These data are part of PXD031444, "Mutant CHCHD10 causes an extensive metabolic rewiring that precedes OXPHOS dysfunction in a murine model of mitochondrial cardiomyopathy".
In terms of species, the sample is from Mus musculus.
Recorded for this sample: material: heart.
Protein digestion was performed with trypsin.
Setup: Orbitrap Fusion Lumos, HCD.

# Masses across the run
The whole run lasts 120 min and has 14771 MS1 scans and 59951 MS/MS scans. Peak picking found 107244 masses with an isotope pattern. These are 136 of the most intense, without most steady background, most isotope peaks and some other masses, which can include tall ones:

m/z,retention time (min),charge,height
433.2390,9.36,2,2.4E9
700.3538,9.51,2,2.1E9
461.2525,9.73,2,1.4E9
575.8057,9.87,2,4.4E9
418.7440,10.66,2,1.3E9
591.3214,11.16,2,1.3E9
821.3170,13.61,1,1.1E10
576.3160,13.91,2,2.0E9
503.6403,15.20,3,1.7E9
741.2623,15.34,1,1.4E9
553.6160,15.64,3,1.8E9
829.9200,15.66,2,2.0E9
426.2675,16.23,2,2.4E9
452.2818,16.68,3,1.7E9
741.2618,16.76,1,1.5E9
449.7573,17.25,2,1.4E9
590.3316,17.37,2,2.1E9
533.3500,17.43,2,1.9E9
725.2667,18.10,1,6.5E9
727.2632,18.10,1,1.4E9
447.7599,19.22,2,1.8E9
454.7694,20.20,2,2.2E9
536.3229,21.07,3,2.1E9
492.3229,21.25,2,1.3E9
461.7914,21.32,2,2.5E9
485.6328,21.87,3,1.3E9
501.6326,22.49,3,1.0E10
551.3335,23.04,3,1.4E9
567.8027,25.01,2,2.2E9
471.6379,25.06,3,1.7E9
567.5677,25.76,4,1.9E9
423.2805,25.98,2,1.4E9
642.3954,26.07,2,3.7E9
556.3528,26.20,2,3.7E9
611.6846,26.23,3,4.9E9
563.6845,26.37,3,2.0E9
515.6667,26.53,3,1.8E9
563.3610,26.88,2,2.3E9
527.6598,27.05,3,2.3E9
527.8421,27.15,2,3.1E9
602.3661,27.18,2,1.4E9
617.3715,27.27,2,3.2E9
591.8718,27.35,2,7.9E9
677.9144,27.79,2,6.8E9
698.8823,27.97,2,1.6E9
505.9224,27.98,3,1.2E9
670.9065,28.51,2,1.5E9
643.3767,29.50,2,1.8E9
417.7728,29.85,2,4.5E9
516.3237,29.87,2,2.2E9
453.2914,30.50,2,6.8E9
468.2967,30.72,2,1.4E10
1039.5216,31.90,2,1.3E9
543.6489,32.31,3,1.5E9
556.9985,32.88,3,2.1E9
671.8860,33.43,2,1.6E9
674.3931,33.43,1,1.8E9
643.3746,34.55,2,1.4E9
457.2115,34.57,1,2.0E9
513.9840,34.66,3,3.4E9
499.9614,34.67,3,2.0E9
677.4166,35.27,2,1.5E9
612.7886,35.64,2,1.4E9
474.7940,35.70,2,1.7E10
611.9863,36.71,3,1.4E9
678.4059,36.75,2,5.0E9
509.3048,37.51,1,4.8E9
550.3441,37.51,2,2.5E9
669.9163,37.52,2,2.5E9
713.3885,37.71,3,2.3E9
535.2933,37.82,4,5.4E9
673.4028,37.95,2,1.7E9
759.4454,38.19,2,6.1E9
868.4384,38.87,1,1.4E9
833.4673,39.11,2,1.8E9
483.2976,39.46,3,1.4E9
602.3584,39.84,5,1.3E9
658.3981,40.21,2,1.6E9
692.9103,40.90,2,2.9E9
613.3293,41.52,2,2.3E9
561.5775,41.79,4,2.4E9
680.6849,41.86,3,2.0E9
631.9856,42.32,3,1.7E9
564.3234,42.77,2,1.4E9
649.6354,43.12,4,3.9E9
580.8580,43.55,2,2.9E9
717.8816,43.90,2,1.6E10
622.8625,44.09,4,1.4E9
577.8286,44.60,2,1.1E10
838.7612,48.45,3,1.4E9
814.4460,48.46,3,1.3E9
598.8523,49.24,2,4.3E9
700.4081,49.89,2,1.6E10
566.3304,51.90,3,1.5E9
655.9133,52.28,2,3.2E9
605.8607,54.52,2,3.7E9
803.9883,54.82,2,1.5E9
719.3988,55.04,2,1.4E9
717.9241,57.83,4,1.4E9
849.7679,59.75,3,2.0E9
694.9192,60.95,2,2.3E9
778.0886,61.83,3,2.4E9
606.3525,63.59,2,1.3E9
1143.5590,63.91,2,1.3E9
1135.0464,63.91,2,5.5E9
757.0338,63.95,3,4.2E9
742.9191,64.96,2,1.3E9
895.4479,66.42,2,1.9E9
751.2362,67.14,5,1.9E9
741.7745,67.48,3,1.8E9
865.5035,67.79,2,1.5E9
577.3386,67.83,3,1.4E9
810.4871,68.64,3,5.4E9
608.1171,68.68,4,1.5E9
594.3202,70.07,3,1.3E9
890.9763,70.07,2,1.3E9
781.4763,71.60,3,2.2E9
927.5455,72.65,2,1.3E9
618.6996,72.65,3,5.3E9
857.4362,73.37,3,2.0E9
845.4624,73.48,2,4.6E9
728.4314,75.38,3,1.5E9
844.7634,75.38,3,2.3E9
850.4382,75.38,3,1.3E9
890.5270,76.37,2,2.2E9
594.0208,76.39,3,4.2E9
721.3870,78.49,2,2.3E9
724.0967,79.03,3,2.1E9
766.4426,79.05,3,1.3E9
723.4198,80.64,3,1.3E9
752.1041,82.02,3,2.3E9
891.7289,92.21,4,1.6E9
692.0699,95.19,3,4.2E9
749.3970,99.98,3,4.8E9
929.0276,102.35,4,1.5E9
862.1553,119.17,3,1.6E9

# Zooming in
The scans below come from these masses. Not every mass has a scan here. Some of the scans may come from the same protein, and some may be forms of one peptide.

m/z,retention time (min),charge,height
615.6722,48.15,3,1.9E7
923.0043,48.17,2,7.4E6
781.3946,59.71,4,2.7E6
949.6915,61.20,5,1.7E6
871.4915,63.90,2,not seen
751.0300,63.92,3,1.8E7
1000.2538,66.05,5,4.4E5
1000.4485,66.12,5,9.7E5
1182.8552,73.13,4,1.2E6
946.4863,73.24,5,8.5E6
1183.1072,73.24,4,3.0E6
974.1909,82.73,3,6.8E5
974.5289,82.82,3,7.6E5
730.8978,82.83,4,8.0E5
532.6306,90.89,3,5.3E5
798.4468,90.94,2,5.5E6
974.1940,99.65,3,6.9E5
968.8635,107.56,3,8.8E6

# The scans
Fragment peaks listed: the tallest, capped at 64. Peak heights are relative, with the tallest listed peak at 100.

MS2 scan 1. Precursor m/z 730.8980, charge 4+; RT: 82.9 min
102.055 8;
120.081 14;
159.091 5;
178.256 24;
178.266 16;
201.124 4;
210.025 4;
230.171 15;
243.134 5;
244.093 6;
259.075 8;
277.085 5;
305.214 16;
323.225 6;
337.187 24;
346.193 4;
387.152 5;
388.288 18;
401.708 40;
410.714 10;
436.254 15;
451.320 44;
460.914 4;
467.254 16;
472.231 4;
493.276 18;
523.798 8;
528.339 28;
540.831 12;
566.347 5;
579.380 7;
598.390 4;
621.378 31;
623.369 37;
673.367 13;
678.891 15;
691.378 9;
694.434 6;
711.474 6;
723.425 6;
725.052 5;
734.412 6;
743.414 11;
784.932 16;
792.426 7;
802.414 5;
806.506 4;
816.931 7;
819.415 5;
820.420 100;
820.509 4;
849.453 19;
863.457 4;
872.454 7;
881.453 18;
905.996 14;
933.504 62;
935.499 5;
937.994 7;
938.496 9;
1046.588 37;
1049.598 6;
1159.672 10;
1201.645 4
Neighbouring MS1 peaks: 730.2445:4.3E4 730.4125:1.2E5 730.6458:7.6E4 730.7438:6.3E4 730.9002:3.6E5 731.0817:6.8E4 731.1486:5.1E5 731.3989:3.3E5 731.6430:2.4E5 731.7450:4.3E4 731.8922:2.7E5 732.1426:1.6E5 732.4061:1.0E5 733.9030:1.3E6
Identified fragments:
451.320  y1+ +K[TMTpro]
566.347  y2+ +D
623.369  y3+ +G
528.339  y4++ +K[TMTpro]
621.378  y5++ +W
678.891  y6++ +D
743.414  y7++ +E
816.931  y8++ +M[Oxidation]
881.453  y9++ +E
937.994  y10++ +I
436.254  b1+ +[TMTpro]-M
493.276  b2+ +G
691.378  b4+ +PT
820.420  b5+ +E
933.504  b6+ +L
1046.588  b7+ +L
1159.672  b8+ +I
734.412  y7-H2O++
784.932  y8-CH4SO++
849.453  y9-CH4SO++
872.454  y9-H2O++
905.996  y10-CH4SO++
673.367  b4-H2O+
802.414  b5-H2O+
792.426  a5+
243.134  internal EL
259.075  internal EM[Oxidation]-H2O
277.085  internal EM[Oxidation]
863.457  internal EDWK[TMTpro]
102.055  imm. E
159.091  imm. W
305.214  whole tag
938.496  y10++ M+1
Sequence: [TMTpro]-MGPTELLIEM[Oxidation]EDWK[TMTpro]GDK[TMTpro] (confidence 0.99)

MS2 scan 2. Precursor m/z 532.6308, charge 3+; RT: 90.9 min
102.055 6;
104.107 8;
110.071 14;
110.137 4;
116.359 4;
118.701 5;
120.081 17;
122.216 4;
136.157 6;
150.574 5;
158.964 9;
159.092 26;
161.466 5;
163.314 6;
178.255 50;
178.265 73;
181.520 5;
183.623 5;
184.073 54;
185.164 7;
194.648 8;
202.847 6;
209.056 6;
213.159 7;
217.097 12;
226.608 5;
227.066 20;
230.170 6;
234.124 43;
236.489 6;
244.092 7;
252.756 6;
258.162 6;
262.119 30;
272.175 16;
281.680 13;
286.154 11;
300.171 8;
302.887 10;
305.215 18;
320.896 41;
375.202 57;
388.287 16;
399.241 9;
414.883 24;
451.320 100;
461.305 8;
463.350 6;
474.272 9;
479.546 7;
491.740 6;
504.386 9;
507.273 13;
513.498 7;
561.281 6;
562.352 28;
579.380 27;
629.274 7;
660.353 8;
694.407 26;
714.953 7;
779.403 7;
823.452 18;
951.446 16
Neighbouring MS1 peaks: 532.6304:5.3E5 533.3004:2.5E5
Identified fragments:
451.320  y1+ +K[TMTpro]
579.380  y2+ +Q
694.407  y3+ +D
823.452  y4+ +E
262.119  b2+ +NF
375.202  b3+ +I
474.272  b4+ +V
660.353  b5+ +W
562.352  y2-NH3+
281.680  y2-NH3++
234.124  a2+
399.241  internal IVW
102.055  imm. E
120.081  imm. F
159.092  imm. W
305.215  whole tag
Sequence: NFIVWLEDQK[TMTpro] (confidence 0.99)

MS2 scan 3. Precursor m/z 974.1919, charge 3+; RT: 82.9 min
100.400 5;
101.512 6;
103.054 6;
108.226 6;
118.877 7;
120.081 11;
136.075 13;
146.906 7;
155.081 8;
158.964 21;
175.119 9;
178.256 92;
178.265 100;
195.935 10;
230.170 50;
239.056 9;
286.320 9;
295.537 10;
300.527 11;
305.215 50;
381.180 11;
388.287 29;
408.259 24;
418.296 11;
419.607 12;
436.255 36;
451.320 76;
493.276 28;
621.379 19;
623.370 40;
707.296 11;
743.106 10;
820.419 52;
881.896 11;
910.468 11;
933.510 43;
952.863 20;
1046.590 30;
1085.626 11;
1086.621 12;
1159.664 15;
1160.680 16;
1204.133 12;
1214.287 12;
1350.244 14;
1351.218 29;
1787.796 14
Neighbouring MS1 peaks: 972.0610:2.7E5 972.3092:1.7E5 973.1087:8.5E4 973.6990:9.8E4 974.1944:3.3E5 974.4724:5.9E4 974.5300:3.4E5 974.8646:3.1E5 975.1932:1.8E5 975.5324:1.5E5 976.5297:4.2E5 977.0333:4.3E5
The same neutral mass as scan 1, at another charge and at about the same time. Shared peaks include that scan's b2+, b5+, b6+, b7+, b8+, y1+, y3+ and y5++.
Identified fragments:
451.320  y1+ +K[TMTpro]
623.370  y3+ +GD
621.379  y5++ +WK[TMTpro]
436.255  b1+ +[TMTpro]-M
493.276  b2+ +G
820.419  b5+ +PTE
933.510  b6+ +L
1046.590  b7+ +L
1159.664  b8+ +I
408.259  a1+
952.863  parent-CH4SO+++
305.215  whole tag
Sequence: [TMTpro]-MGPTELLIEM[Oxidation]EDWK[TMTpro]GDK[TMTpro] (confidence 0.99)

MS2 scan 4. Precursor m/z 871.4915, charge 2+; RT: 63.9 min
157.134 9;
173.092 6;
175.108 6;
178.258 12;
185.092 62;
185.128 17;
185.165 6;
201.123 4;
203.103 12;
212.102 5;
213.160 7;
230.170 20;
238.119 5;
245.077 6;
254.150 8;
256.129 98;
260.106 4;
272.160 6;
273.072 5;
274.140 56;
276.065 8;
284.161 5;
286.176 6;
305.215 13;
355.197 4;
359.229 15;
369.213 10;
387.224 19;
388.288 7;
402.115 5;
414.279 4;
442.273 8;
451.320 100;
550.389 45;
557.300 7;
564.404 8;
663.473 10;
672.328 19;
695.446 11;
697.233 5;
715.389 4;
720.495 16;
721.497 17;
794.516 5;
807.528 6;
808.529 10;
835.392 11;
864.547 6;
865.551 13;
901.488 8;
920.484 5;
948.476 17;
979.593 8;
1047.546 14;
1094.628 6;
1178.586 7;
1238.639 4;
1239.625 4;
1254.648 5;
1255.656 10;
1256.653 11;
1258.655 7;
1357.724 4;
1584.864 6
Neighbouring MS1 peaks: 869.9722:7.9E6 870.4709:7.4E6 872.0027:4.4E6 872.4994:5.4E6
Identified fragments:
451.320  y1+ +K[TMTpro]
564.404  y2+ +L
695.446  y3+ +M
794.516  y4+ +V
442.273  b1+ +[TMTpro]-H
557.300  b2+ +D
672.328  b3+ +D
835.392  b4+ +Y
948.476  b5+ +L
1047.546  b6+ +V
1178.586  b7+ +M
414.279  a1+
920.484  a5+
305.215  whole tag
Sequence: [TMTpro]-HDDYLVMLK[TMTpro] (confidence 0.99)

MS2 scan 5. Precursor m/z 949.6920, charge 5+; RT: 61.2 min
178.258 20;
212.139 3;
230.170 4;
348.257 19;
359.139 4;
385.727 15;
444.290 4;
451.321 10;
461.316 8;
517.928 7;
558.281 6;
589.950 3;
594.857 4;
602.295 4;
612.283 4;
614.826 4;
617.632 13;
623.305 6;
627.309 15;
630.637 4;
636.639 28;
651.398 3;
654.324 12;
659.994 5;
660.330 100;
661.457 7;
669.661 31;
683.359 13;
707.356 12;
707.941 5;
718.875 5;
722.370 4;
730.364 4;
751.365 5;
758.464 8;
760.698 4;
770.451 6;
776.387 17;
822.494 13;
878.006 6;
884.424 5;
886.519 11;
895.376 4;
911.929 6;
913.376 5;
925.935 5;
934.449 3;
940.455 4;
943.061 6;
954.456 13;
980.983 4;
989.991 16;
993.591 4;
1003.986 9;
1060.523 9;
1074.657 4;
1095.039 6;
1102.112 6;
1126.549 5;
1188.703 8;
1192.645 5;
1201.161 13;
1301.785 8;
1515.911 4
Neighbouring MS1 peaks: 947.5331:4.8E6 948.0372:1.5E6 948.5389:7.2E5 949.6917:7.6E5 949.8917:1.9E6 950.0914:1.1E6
Identified fragments:
451.321  y1+ +K[TMTpro]
661.457  y3+ +PI
1074.657  y6+ +QER
1188.703  y7+ +N
594.857  y7++
1301.785  y8+ +L
651.398  y8++
707.941  y9++ +L
1515.911  y10+ +T
758.464  y10++
822.494  y11++ +Q
886.519  y12++ +Q
943.061  y13++ +L
993.591  y14++ +T
1102.112  y16++ +GC[Carbamidomethyl]
1201.161  y18++ +PT
461.316  b1+ +[TMTpro]-R
770.451  b4+ +PPD
385.727  b4++
558.281  b8++
614.826  b9++ +L
683.359  b10++ +H
718.875  b11++ +A
776.387  b12++ +D
517.928  b12+++
884.424  b14++ +TD
589.950  b14+++
878.006  y12-NH3++
1192.645  y18-NH3++
359.139  internal C[Carbamidomethyl]PT
Sequence: [TMTpro]-RPPDAGGC[Carbamidomethyl]LHADTDM[Oxidation]GVLC[Carbamidomethyl]PTGC[Carbamidomethyl]TLQQTLLNQERPIK[TMTpro] (confidence 0.90)

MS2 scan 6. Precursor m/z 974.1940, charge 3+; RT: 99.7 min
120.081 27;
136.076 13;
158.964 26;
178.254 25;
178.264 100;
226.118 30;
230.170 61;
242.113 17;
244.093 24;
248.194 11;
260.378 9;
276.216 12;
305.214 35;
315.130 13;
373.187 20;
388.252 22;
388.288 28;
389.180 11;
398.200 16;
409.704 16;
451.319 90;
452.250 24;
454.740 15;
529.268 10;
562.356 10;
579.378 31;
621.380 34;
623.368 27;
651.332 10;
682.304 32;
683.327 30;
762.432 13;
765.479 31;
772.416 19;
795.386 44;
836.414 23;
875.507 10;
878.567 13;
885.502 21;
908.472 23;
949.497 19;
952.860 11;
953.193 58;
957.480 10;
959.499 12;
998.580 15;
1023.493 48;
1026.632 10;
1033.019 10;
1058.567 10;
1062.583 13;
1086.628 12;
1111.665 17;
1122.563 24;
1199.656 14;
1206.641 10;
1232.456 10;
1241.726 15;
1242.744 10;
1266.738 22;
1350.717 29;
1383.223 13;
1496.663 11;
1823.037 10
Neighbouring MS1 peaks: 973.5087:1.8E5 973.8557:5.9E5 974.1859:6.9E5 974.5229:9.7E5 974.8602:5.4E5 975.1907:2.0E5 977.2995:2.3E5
The same neutral mass as scan 1, at another charge, but 17 min later. A modification may sit on another residue here, which would move the fragments between the two sites. Recurring here: that scan's y1+, y3+ and y5++.
Identified fragments:
451.319  y1+ +K[TMTpro]
623.368  y3+ +GD
621.380  y5++ +WK[TMTpro]
772.416  y14+++
1206.641  y15++ +P
452.250  b1+ +[TMTpro]-M[Oxidation]
836.414  b5+
949.497  b6+ +L
1062.583  b7+ +L
885.502  b6-CH4SO+
998.580  b7-CH4SO+
1111.665  b8-CH4SO+
952.860  parent-CH4SO+++
305.214  whole tag
Sequence: [TMTpro]-M[Oxidation]GPTELLIEMEDWK[TMTpro]GDK[TMTpro] (confidence 0.99)

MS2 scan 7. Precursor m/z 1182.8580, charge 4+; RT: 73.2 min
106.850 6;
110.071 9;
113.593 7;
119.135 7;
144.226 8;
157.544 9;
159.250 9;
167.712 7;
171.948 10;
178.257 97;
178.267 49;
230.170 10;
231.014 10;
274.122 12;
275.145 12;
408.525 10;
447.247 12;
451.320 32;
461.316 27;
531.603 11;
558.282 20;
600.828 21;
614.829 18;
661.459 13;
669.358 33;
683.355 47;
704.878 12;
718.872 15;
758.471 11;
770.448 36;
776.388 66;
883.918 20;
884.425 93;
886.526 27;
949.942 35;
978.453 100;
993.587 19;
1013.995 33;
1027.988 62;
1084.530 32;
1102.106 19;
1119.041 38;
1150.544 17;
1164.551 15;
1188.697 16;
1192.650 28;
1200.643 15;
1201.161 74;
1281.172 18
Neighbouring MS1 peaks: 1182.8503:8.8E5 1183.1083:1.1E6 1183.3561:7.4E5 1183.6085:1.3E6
Compared with scan 5, this peptide measures about 16.02 Da lighter. Recurring here: that scan's y1+, y3+, y7+, y10++, y12++, y14++, y16++ and y18++.
Identified fragments:
451.320  y1+ +K[TMTpro]
661.459  y3+ +PI
1188.697  y7+
758.471  y10++ +TLL
886.526  y12++ +QQ
993.587  y14++ +TL
1102.106  y16++ +GC[Carbamidomethyl]
1201.161  y18++ +PT
1281.172  y19++ +C[Carbamidomethyl]
461.316  b1+ +[TMTpro]-R
770.448  b4+ +PPD
558.282  b8++
614.829  b9++ +L
683.355  b10++ +H
718.872  b11++ +A
776.388  b12++ +D
884.425  b14++ +TD
949.942  b15++ +M
978.453  b16++ +G
1027.988  b17++ +V
1084.530  b18++ +L
1164.551  b19++ +C[Carbamidomethyl]
1192.650  y18-NH3++
274.122  internal C[Carbamidomethyl]L
110.071  imm. H
Sequence: [TMTpro]-RPPDAGGC[Carbamidomethyl]LHADTDMGVLC[Carbamidomethyl]PTGC[Carbamidomethyl]TLQQTLLNQERPIK[TMTpro] (confidence 0.99)

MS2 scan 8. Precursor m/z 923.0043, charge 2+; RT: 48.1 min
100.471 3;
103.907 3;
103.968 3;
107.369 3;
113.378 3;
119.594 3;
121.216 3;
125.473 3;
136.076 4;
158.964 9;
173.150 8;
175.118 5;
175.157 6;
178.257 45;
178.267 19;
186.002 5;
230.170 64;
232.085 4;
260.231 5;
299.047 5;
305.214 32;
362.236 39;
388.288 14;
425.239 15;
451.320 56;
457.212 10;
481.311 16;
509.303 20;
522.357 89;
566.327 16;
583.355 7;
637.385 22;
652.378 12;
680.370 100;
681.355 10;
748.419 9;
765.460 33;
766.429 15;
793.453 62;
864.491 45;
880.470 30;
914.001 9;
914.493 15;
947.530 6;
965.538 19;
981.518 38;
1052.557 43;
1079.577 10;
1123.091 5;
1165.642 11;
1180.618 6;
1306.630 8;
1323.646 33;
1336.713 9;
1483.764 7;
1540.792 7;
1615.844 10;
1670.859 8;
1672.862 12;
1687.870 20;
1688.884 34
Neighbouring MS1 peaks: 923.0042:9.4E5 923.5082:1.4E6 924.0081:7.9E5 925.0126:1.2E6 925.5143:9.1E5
Identified fragments:
451.320  y1+ +K[TMTpro]
522.357  y2+ +A
637.385  y3+ +D
766.429  y4+ +E
880.470  y5+ +N
981.518  y6+ +T
1052.557  y7+ +A
1165.642  y8+ +I
1336.713  y10+ +GN
1483.764  y11+ +F
362.236  b1+ +[TMTpro]-G
509.303  b2+ +F
566.327  b3+ +G
680.370  b4+ +N
793.453  b5+ +I
864.491  b6+ +A
965.538  b7+ +T
1079.577  b8+ +N
1323.646  b10+ +ED
748.419  y4-H2O+
947.530  b7-H2O+
1306.630  b10-NH3+
481.311  a2+
652.378  a4+
765.460  a5+
914.001  parent-H2O++
914.493  parent-NH3++
305.214  whole tag
Sequence: [TMTpro]-GFGNIATNEDAK[TMTpro] (confidence 0.99)

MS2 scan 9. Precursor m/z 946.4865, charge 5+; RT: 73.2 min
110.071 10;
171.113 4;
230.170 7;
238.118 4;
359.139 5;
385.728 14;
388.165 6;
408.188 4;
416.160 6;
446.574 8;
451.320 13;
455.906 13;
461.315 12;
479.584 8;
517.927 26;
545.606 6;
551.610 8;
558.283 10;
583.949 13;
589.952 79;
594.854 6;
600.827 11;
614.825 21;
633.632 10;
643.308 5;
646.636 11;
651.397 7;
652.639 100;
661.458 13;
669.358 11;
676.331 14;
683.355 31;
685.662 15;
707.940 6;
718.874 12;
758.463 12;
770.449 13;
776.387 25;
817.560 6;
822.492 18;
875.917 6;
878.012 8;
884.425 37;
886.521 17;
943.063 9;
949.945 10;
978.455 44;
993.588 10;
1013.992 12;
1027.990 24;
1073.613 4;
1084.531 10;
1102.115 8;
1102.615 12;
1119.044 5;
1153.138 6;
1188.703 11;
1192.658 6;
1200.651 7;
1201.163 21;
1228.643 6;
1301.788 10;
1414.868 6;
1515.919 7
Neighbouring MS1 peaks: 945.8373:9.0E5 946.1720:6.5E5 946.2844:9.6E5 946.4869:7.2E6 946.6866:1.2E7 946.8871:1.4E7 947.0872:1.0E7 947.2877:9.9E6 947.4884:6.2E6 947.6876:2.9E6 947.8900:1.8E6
The same neutral mass as scan 7, in a different charge state and at about the same time. The peaks in common include scan 7's y1+, y3+, y7+, y10++, y12++, y14++, y16++ and y18++.
Identified fragments:
451.320  y1+ +K[TMTpro]
661.458  y3+ +PI
817.560  y4+ +R
1188.703  y7+ +NQE
594.854  y7++
1301.788  y8+ +L
651.397  y8++
1414.868  y9+ +L
707.940  y9++
1515.919  y10+ +T
758.463  y10++
822.492  y11++ +Q
886.521  y12++ +Q
943.063  y13++ +L
993.588  y14++ +T
1102.115  y16++ +GC[Carbamidomethyl]
1201.163  y18++ +PT
461.315  b1+ +[TMTpro]-R
770.449  b4+ +PPD
385.728  b4++
558.283  b8++
1228.643  b9+ +L
614.825  b9++
683.355  b10++ +H
455.906  b10+++
718.874  b11++ +A
479.584  b11+++
776.387  b12++ +D
517.927  b12+++
551.610  b13+++ +T
884.425  b14++ +D
589.952  b14+++
949.945  b15++ +M
633.632  b15+++
978.455  b16++ +G
652.639  b16+++
1027.990  b17++ +V
685.662  b17+++
1084.531  b18++ +L
878.012  y12-NH3++
1192.658  y18-NH3++
875.917  b14-NH3++
1200.651  a9+
359.139  internal C[Carbamidomethyl]PT
388.165  internal GGC[Carbamidomethyl]L
416.160  internal C[Carbamidomethyl]PTG
110.071  imm. H
1102.615  y16++ M+1
Sequence: [TMTpro]-RPPDAGGC[Carbamidomethyl]LHADTDMGVLC[Carbamidomethyl]PTGC[Carbamidomethyl]TLQQTLLNQERPIK[TMTpro] (confidence 0.99)

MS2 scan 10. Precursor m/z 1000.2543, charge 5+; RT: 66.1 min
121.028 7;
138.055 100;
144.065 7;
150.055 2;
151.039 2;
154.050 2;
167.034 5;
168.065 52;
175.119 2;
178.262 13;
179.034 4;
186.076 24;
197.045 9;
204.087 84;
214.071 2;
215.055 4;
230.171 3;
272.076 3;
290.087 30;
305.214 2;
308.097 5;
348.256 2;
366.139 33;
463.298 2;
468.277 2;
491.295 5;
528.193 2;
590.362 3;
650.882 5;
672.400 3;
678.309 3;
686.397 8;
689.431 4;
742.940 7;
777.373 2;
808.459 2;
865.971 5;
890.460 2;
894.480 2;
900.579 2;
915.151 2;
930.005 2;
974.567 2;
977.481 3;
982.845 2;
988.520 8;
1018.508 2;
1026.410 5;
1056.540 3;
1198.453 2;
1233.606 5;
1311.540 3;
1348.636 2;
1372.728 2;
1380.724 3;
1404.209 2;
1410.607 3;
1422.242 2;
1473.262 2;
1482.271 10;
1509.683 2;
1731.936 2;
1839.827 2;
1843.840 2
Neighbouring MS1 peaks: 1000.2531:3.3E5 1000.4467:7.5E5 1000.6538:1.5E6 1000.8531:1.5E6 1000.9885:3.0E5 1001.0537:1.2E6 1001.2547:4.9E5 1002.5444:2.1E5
Identified fragments:
175.119  y1+ +R
468.277  b1+ +[TMTpro]-Y
900.579  b2+ +K[TMTpro]
650.882  b7++
686.397  b8++ +A
742.940  b9++ +L
808.459  b10++ +M
865.971  b11++ +D
894.480  b12++ +G
930.005  b13++ +A
138.055  HexNAc fragment
144.065  HexNAc fragment
168.065  HexNAc-2H2O
186.076  HexNAc-H2O
204.087  HexNAc
290.087  NeuGc-H2O
308.097  NeuGc
366.139  HexHexNAc
528.193  Hex2HexNAc
988.520  Y1+++
1380.724  Y0++
1482.271  Y1++
305.214  whole tag
Sequence: [TMTpro]-YK[TMTpro]GTAGNALMDGASQLVGEN[Glycan:HexNAc4Hex5NeuGc2]R (confidence 0.90)

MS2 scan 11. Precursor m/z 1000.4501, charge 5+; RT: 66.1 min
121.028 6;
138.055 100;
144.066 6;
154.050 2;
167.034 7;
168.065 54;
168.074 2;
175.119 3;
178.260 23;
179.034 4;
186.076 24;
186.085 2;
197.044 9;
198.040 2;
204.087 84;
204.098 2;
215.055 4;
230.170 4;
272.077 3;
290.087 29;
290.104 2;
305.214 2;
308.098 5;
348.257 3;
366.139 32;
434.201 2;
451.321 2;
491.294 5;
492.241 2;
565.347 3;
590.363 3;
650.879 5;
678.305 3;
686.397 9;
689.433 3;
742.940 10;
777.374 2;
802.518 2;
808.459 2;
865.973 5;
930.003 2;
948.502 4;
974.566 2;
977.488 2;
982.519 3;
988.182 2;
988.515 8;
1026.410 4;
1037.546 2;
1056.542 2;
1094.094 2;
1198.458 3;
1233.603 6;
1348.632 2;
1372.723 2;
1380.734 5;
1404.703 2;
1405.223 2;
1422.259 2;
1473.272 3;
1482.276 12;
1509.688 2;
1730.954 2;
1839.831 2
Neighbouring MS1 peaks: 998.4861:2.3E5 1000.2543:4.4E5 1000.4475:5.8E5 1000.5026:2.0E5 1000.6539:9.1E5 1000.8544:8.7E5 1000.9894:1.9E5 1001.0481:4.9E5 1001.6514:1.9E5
Identified fragments:
175.119  y1+ +R
565.347  b5++
650.879  b7++ +GN
686.397  b8++ +A
742.940  b9++ +L
808.459  b10++ +M
1730.954  b11+ +D
865.973  b11++
930.003  b13++ +GA
1037.546  b15++ +SQ
1094.094  b16++ +L
138.055  HexNAc fragment
144.066  HexNAc fragment
168.065  HexNAc-2H2O
186.076  HexNAc-H2O
204.087  HexNAc
290.087  NeuGc-H2O
308.098  NeuGc
366.139  HexHexNAc
988.515  Y1+++
1380.734  Y0++
1482.276  Y1++
305.214  whole tag
Sequence: [TMTpro]-YK[TMTpro]GTAGNALMDGASQLVGEN[Glycan:HexNAc4Hex5NeuGc2]R picked at isotope +1 (confidence 0.90)

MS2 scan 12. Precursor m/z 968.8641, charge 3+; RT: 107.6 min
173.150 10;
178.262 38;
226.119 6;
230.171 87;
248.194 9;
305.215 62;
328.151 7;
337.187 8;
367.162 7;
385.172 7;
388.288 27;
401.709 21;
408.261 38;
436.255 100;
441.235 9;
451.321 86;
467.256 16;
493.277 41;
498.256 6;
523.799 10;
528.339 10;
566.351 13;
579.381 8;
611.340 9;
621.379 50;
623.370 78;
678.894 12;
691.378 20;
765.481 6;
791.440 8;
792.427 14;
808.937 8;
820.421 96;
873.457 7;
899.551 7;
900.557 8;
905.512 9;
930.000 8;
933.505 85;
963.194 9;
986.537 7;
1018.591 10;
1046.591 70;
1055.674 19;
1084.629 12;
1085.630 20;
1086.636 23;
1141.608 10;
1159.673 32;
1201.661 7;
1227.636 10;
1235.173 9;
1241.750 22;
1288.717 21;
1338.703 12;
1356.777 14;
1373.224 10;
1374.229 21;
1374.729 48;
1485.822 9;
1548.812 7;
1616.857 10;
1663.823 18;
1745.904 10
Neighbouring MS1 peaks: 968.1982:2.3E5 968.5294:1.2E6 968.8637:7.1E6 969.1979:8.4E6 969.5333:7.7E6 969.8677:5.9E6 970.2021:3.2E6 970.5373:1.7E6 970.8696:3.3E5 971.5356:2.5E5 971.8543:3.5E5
Compared with scan 3, this peptide measures about 15.98 Da lighter. The peaks in common include that scan's b2+, b5+, b6+, b7+, b8+, y1+, y3+ and y5++.
Identified fragments:
451.321  y1+ +K[TMTpro]
566.351  y2+ +D
623.370  y3+ +G
1055.674  y4+ +K[TMTpro]
528.339  y4++
1241.750  y5+ +W
621.379  y5++
1356.777  y6+ +D
678.894  y6++
1485.822  y7+ +E
1616.857  y8+ +M
808.937  y8++
1745.904  y9+ +E
873.457  y9++
930.000  y10++ +I
986.537  y11++ +L
1235.173  y16++
436.255  b1+ +[TMTpro]-M
493.277  b2+ +G
691.378  b4+ +PT
820.421  b5+ +E
933.505  b6+ +L
1046.591  b7+ +L
1159.673  b8+ +I
1288.717  b9+ +E
1548.812  b11+ +ME
1663.823  b12+ +D
1141.608  b14++ +WK[TMTpro]
1227.636  b16++ +GD
408.261  a1+
792.427  a5+
905.512  a6+
1018.591  a7+
963.194  parent-NH3+++
328.151  internal PTE
385.172  internal GPTE
441.235  internal PTEL
791.440  internal DWK[TMTpro]G
305.215  whole tag
Sequence: [TMTpro]-MGPTELLIEMEDWK[TMTpro]GDK[TMTpro] (confidence 0.99)

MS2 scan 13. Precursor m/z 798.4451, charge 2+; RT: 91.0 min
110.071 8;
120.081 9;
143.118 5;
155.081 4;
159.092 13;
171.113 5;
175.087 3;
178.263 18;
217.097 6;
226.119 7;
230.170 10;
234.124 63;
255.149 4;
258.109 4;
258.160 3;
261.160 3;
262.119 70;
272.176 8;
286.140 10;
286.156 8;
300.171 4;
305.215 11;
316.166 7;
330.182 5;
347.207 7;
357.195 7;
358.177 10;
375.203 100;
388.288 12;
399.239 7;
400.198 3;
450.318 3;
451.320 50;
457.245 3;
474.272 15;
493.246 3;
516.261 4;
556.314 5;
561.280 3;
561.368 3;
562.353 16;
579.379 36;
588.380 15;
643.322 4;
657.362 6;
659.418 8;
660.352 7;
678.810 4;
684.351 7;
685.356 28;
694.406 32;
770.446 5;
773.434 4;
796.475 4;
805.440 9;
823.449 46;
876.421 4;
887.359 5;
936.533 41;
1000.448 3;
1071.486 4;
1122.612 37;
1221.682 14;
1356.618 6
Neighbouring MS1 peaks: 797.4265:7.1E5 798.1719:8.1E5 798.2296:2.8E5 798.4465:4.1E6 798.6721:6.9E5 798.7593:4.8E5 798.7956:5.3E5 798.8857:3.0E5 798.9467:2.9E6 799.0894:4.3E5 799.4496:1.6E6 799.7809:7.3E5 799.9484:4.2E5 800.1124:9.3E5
The same neutral mass as scan 2, in a different charge state and at about the same time. The peaks in common include scan 2's b2+, b3+, b4+, b5+, y1+, y2+, y3+ and y4+.
Identified fragments:
451.320  y1+ +K[TMTpro]
579.379  y2+ +Q
694.406  y3+ +D
823.449  y4+ +E
936.533  y5+ +L
1122.612  y6+ +W
1221.682  y7+ +V
262.119  b2+ +NF
375.203  b3+ +I
474.272  b4+ +V
660.352  b5+ +W
773.434  b6+ +L
561.368  y2-H2O+
562.353  y2-NH3+
805.440  y4-H2O+
357.195  b3-H2O+
358.177  b3-NH3+
457.245  b4-NH3+
643.322  b5-NH3+
234.124  a2+
347.207  a3+
258.160  internal VW-CO
261.160  internal FI
272.176  internal WL-CO
286.156  internal VW
300.171  internal WL
399.239  internal IVW
120.081  imm. F
159.092  imm. W
305.215  whole tag
Sequence: NFIVWLEDQK[TMTpro] (confidence 0.99)

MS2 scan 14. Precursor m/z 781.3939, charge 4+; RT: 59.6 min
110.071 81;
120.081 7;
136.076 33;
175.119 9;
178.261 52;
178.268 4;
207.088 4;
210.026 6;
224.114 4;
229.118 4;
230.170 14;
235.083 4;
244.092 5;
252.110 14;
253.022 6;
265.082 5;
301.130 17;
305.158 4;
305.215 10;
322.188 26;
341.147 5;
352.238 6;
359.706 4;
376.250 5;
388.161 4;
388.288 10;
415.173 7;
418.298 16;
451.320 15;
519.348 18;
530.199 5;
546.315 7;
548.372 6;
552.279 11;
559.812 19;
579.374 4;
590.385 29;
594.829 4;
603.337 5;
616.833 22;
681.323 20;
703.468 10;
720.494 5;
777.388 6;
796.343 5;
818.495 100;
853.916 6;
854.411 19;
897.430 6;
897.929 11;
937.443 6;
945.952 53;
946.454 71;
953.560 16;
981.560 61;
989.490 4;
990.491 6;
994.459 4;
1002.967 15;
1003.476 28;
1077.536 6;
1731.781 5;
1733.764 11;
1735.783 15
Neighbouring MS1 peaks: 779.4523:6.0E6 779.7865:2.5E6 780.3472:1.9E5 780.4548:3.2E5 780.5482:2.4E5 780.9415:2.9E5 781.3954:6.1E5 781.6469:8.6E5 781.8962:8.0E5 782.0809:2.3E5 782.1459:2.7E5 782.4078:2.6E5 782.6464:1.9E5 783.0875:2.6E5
Identified fragments:
175.119  y1+ +R
322.188  y2+ +F
552.279  y4+ +TE
681.323  y5+ +E
796.343  y6+ +D
853.916  y11++
897.430  y12++ +S
945.952  y13++ +P
1002.967  y14++ +N
418.298  b1+ +[TMTpro]-L
519.348  b2+ +T
590.385  b3+ +A
703.468  b4+ +L
818.495  b5+ +D
981.560  b6+ +Y
559.812  b7++ +H
616.833  b8++ +N
305.158  y2-NH3+
937.443  y13-NH3++
994.459  y14-NH3++
953.560  a6+
224.114  internal HN-CO
229.118  internal LD
252.110  internal HN
301.130  internal YH
415.173  internal YHN
530.199  internal DYHN
110.071  imm. H
120.081  imm. F
136.076  imm. Y
305.215  whole tag
897.929  y12++ M+1
946.454  y13++ M+1
1003.476  y14++ M+1
Sequence: [TMTpro]-LTALDYHNPSGFNC[Carbamidomethyl]K[TMTpro]DETEFR (confidence 0.99)

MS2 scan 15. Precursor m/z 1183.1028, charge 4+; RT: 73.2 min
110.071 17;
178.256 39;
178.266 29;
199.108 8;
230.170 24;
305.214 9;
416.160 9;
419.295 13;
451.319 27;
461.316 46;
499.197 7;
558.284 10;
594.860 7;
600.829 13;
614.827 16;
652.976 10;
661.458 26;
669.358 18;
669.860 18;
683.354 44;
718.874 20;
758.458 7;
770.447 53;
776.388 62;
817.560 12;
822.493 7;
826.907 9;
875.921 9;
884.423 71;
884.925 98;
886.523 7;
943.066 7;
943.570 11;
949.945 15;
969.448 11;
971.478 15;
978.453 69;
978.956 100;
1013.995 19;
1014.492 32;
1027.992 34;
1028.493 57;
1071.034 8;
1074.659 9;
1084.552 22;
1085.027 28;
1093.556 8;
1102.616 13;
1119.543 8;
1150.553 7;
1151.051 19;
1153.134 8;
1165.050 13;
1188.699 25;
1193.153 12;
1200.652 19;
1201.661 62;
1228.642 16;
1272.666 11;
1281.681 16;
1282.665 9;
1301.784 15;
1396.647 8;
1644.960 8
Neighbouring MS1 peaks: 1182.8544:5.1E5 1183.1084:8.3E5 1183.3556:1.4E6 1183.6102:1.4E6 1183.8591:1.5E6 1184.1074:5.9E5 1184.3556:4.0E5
Identified fragments:
451.319  y1+ +K[TMTpro]
661.458  y3+ +PI
817.560  y4+ +R
1074.659  y6+ +QE
1188.699  y7+ +N
594.860  y7++
1301.784  y8+ +L
758.458  y10++ +TL
1644.960  y11+ +Q[Deamidated]
943.570  y13++ +LQ
1102.616  y16++ +GC[Carbamidomethyl]T
1153.134  y17++ +T
1201.661  y18++ +P
1281.681  y19++ +C[Carbamidomethyl]
461.316  b1+ +[TMTpro]-R
770.447  b4+ +PPD
558.284  b8++
1228.642  b9+ +L
614.827  b9++
683.354  b10++ +H
718.874  b11++ +A
776.388  b12++ +D
826.907  b13++ +T
884.423  b14++ +D
949.945  b15++ +M
978.453  b16++ +G
1027.992  b17++ +V
1193.153  y18-NH3++
1272.666  y19-H2O++
875.921  b14-NH3++
969.448  b16-H2O++
1200.652  a9+
199.108  internal PT
416.160  internal C[Carbamidomethyl]PTG
110.071  imm. H
305.214  whole tag
884.925  b14++ M+1
978.956  b16++ M+1
1028.493  b17++ M+1
Sequence: [TMTpro]-RPPDAGGC[Carbamidomethyl]LHADTDMGVLC[Carbamidomethyl]PTGC[Carbamidomethyl]TLQQ[Deamidated]TLLNQERPIK[TMTpro] (confidence 0.25) or [TMTpro]-RPPDAGGC[Carbamidomethyl]LHADTDMGVLC[Carbamidomethyl]PTGC[Carbamidomethyl]TLQQTLLNQERPIK[TMTpro] picked at isotope +1 (confidence 0.20) or [TMTpro]-RPPDAGGC[Carbamidomethyl]LHADTDMGVLC[Carbamidomethyl]PTGC[Carbamidomethyl]TLQ[Deamidated]QTLLNQERPIK[TMTpro] (confidence 0.15) or none of these (confidence 0.40)

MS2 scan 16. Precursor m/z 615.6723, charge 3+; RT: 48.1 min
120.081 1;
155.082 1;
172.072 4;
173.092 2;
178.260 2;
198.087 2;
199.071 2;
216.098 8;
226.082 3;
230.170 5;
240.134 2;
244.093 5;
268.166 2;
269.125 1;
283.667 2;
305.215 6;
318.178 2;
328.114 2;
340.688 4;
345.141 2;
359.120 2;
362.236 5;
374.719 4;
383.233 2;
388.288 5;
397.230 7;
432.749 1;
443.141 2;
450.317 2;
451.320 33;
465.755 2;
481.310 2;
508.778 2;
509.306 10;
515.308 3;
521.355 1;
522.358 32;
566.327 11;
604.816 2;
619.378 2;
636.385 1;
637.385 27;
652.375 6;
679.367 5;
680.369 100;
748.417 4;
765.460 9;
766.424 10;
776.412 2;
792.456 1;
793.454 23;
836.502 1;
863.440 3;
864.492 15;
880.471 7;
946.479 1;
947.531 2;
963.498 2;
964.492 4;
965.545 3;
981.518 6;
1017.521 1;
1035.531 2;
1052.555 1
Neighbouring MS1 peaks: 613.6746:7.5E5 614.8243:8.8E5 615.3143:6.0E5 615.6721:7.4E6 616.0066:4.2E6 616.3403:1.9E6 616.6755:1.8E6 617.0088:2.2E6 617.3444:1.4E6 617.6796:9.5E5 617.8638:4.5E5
Same neutral mass as scan 8, in a different charge state and at about the same time. Recurring here: scan 8's b7+, y1+, y2+, y3+, y4+, y5+, y6+ and y7+.
Identified fragments:
451.320  y1+ +K[TMTpro]
522.358  y2+ +A
637.385  y3+ +D
766.424  y4+ +E
880.471  y5+ +N
981.518  y6+ +T
1052.555  y7+ +A
362.236  b1+ +[TMTpro]-G
509.306  b2+ +F
566.327  b3+ +G
680.369  b4+ +N
793.454  b5+ +I
864.492  b6+ +A
965.545  b7+ +T
619.378  y3-H2O+
748.417  y4-H2O+
863.440  y5-NH3+
963.498  y6-H2O+
964.492  y6-NH3+
1035.531  y7-NH3+
947.531  b7-H2O+
481.310  a2+
652.375  a4+
765.460  a5+
836.502  a6+
155.082  internal AT-H2O
172.072  internal GN
173.092  internal AT
198.087  internal TN-H2O
216.098  internal TN
226.082  internal NE-H2O
244.093  internal NE
345.141  internal TNE
359.120  internal NED
120.081  imm. F
305.215  whole tag
Sequence: [TMTpro]-GFGNIATNEDAK[TMTpro] (confidence 0.99)

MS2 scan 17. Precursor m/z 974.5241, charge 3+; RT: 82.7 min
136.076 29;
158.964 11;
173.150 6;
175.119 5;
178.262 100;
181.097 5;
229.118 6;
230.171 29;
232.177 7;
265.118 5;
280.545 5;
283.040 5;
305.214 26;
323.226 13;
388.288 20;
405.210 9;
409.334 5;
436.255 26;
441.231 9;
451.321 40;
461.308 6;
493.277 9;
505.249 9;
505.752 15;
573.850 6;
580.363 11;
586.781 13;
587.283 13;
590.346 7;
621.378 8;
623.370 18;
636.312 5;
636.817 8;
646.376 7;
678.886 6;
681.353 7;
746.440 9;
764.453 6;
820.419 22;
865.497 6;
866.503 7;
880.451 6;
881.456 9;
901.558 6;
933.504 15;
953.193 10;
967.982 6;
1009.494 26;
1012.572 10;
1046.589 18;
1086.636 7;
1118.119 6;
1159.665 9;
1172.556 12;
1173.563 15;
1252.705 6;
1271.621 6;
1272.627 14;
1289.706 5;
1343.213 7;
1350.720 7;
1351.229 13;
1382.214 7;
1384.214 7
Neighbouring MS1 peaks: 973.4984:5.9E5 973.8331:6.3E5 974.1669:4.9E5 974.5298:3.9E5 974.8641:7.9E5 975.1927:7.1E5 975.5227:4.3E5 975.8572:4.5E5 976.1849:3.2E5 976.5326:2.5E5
Identified fragments:
451.321  y1+ +K[TMTpro]
623.370  y3+ +GD
621.378  y5++ +WK[TMTpro]
678.886  y6++ +D
881.456  y9++ +EM[Oxidation]E
436.255  b1+ +[TMTpro]-M
493.277  b2+ +G
820.419  b5+ +PTE
933.504  b6+ +L
1046.589  b7+ +L
1159.665  b8+ +I
305.214  whole tag
Sequence: [TMTpro]-MGPTELLIEM[Oxidation]EDWK[TMTpro]GDK[TMTpro] picked at isotope +1 (confidence 0.98)

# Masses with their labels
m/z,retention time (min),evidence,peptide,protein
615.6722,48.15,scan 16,[TMTpro]-GFGNIATNEDAK[TMTpro],Fgb
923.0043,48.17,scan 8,[TMTpro]-GFGNIATNEDAK[TMTpro],Fgb
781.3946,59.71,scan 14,[TMTpro]-LTALDYHNPSGFNC[Carbamidomethyl]K[TMTpro]DETEFR,RTRAF
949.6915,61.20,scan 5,[TMTpro]-RPPDAGGC[Carbamidomethyl]LHADTDM[Oxidation]GVLC[Carbamidomethyl]PTGC[Carbamidomethyl]TLQQTLLNQERPIK[TMTpro],Fgb
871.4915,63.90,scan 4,[TMTpro]-HDDYLVMLK[TMTpro],RTRAF
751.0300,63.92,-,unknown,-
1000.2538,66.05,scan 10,[TMTpro]-YK[TMTpro]GTAGNALMDGASQLVGEN[Glycan:HexNAc4Hex5NeuGc2]R,Fgb
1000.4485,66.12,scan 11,[TMTpro]-YK[TMTpro]GTAGNALMDGASQLVGEN[Glycan:HexNAc4Hex5NeuGc2]R picked at isotope +1,Fgb
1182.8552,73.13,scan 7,[TMTpro]-RPPDAGGC[Carbamidomethyl]LHADTDMGVLC[Carbamidomethyl]PTGC[Carbamidomethyl]TLQQTLLNQERPIK[TMTpro],Fgb
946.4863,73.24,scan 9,[TMTpro]-RPPDAGGC[Carbamidomethyl]LHADTDMGVLC[Carbamidomethyl]PTGC[Carbamidomethyl]TLQQTLLNQERPIK[TMTpro],Fgb
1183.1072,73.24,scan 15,[TMTpro]-RPPDAGGC[Carbamidomethyl]LHADTDMGVLC[Carbamidomethyl]PTGC[Carbamidomethyl]TLQQ[Deamidated]TLLNQERPIK[TMTpro] (only a guess),"Fgb, if the peptide is right"
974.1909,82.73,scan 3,[TMTpro]-MGPTELLIEM[Oxidation]EDWK[TMTpro]GDK[TMTpro],Fgb
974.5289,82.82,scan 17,[TMTpro]-MGPTELLIEM[Oxidation]EDWK[TMTpro]GDK[TMTpro] picked at isotope +1,Fgb
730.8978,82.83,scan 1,[TMTpro]-MGPTELLIEM[Oxidation]EDWK[TMTpro]GDK[TMTpro],Fgb
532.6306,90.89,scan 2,NFIVWLEDQK[TMTpro],RTRAF
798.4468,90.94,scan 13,NFIVWLEDQK[TMTpro],RTRAF
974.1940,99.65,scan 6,[TMTpro]-M[Oxidation]GPTELLIEMEDWK[TMTpro]GDK[TMTpro],Fgb
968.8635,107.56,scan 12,[TMTpro]-MGPTELLIEMEDWK[TMTpro]GDK[TMTpro],Fgb

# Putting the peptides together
- Scans 1, 3, 5, 6, 7, 8, 9, 10, 11, 12, 16 and 17: 4 peptides of Fibrinogen beta chain (Fgb, Q8K0E8). These scans cover residues 78-114, 292-303, 325-341 and 365-385 of its 481 residues. Scan 15 may belong here too.
- Scans 2, 4, 13 and 14: 3 peptides of RNA transcription, translation and transport factor protein (RTRAF, Q9CQE8). These scans cover residues 6-36 and 146-154 of its 244 residues.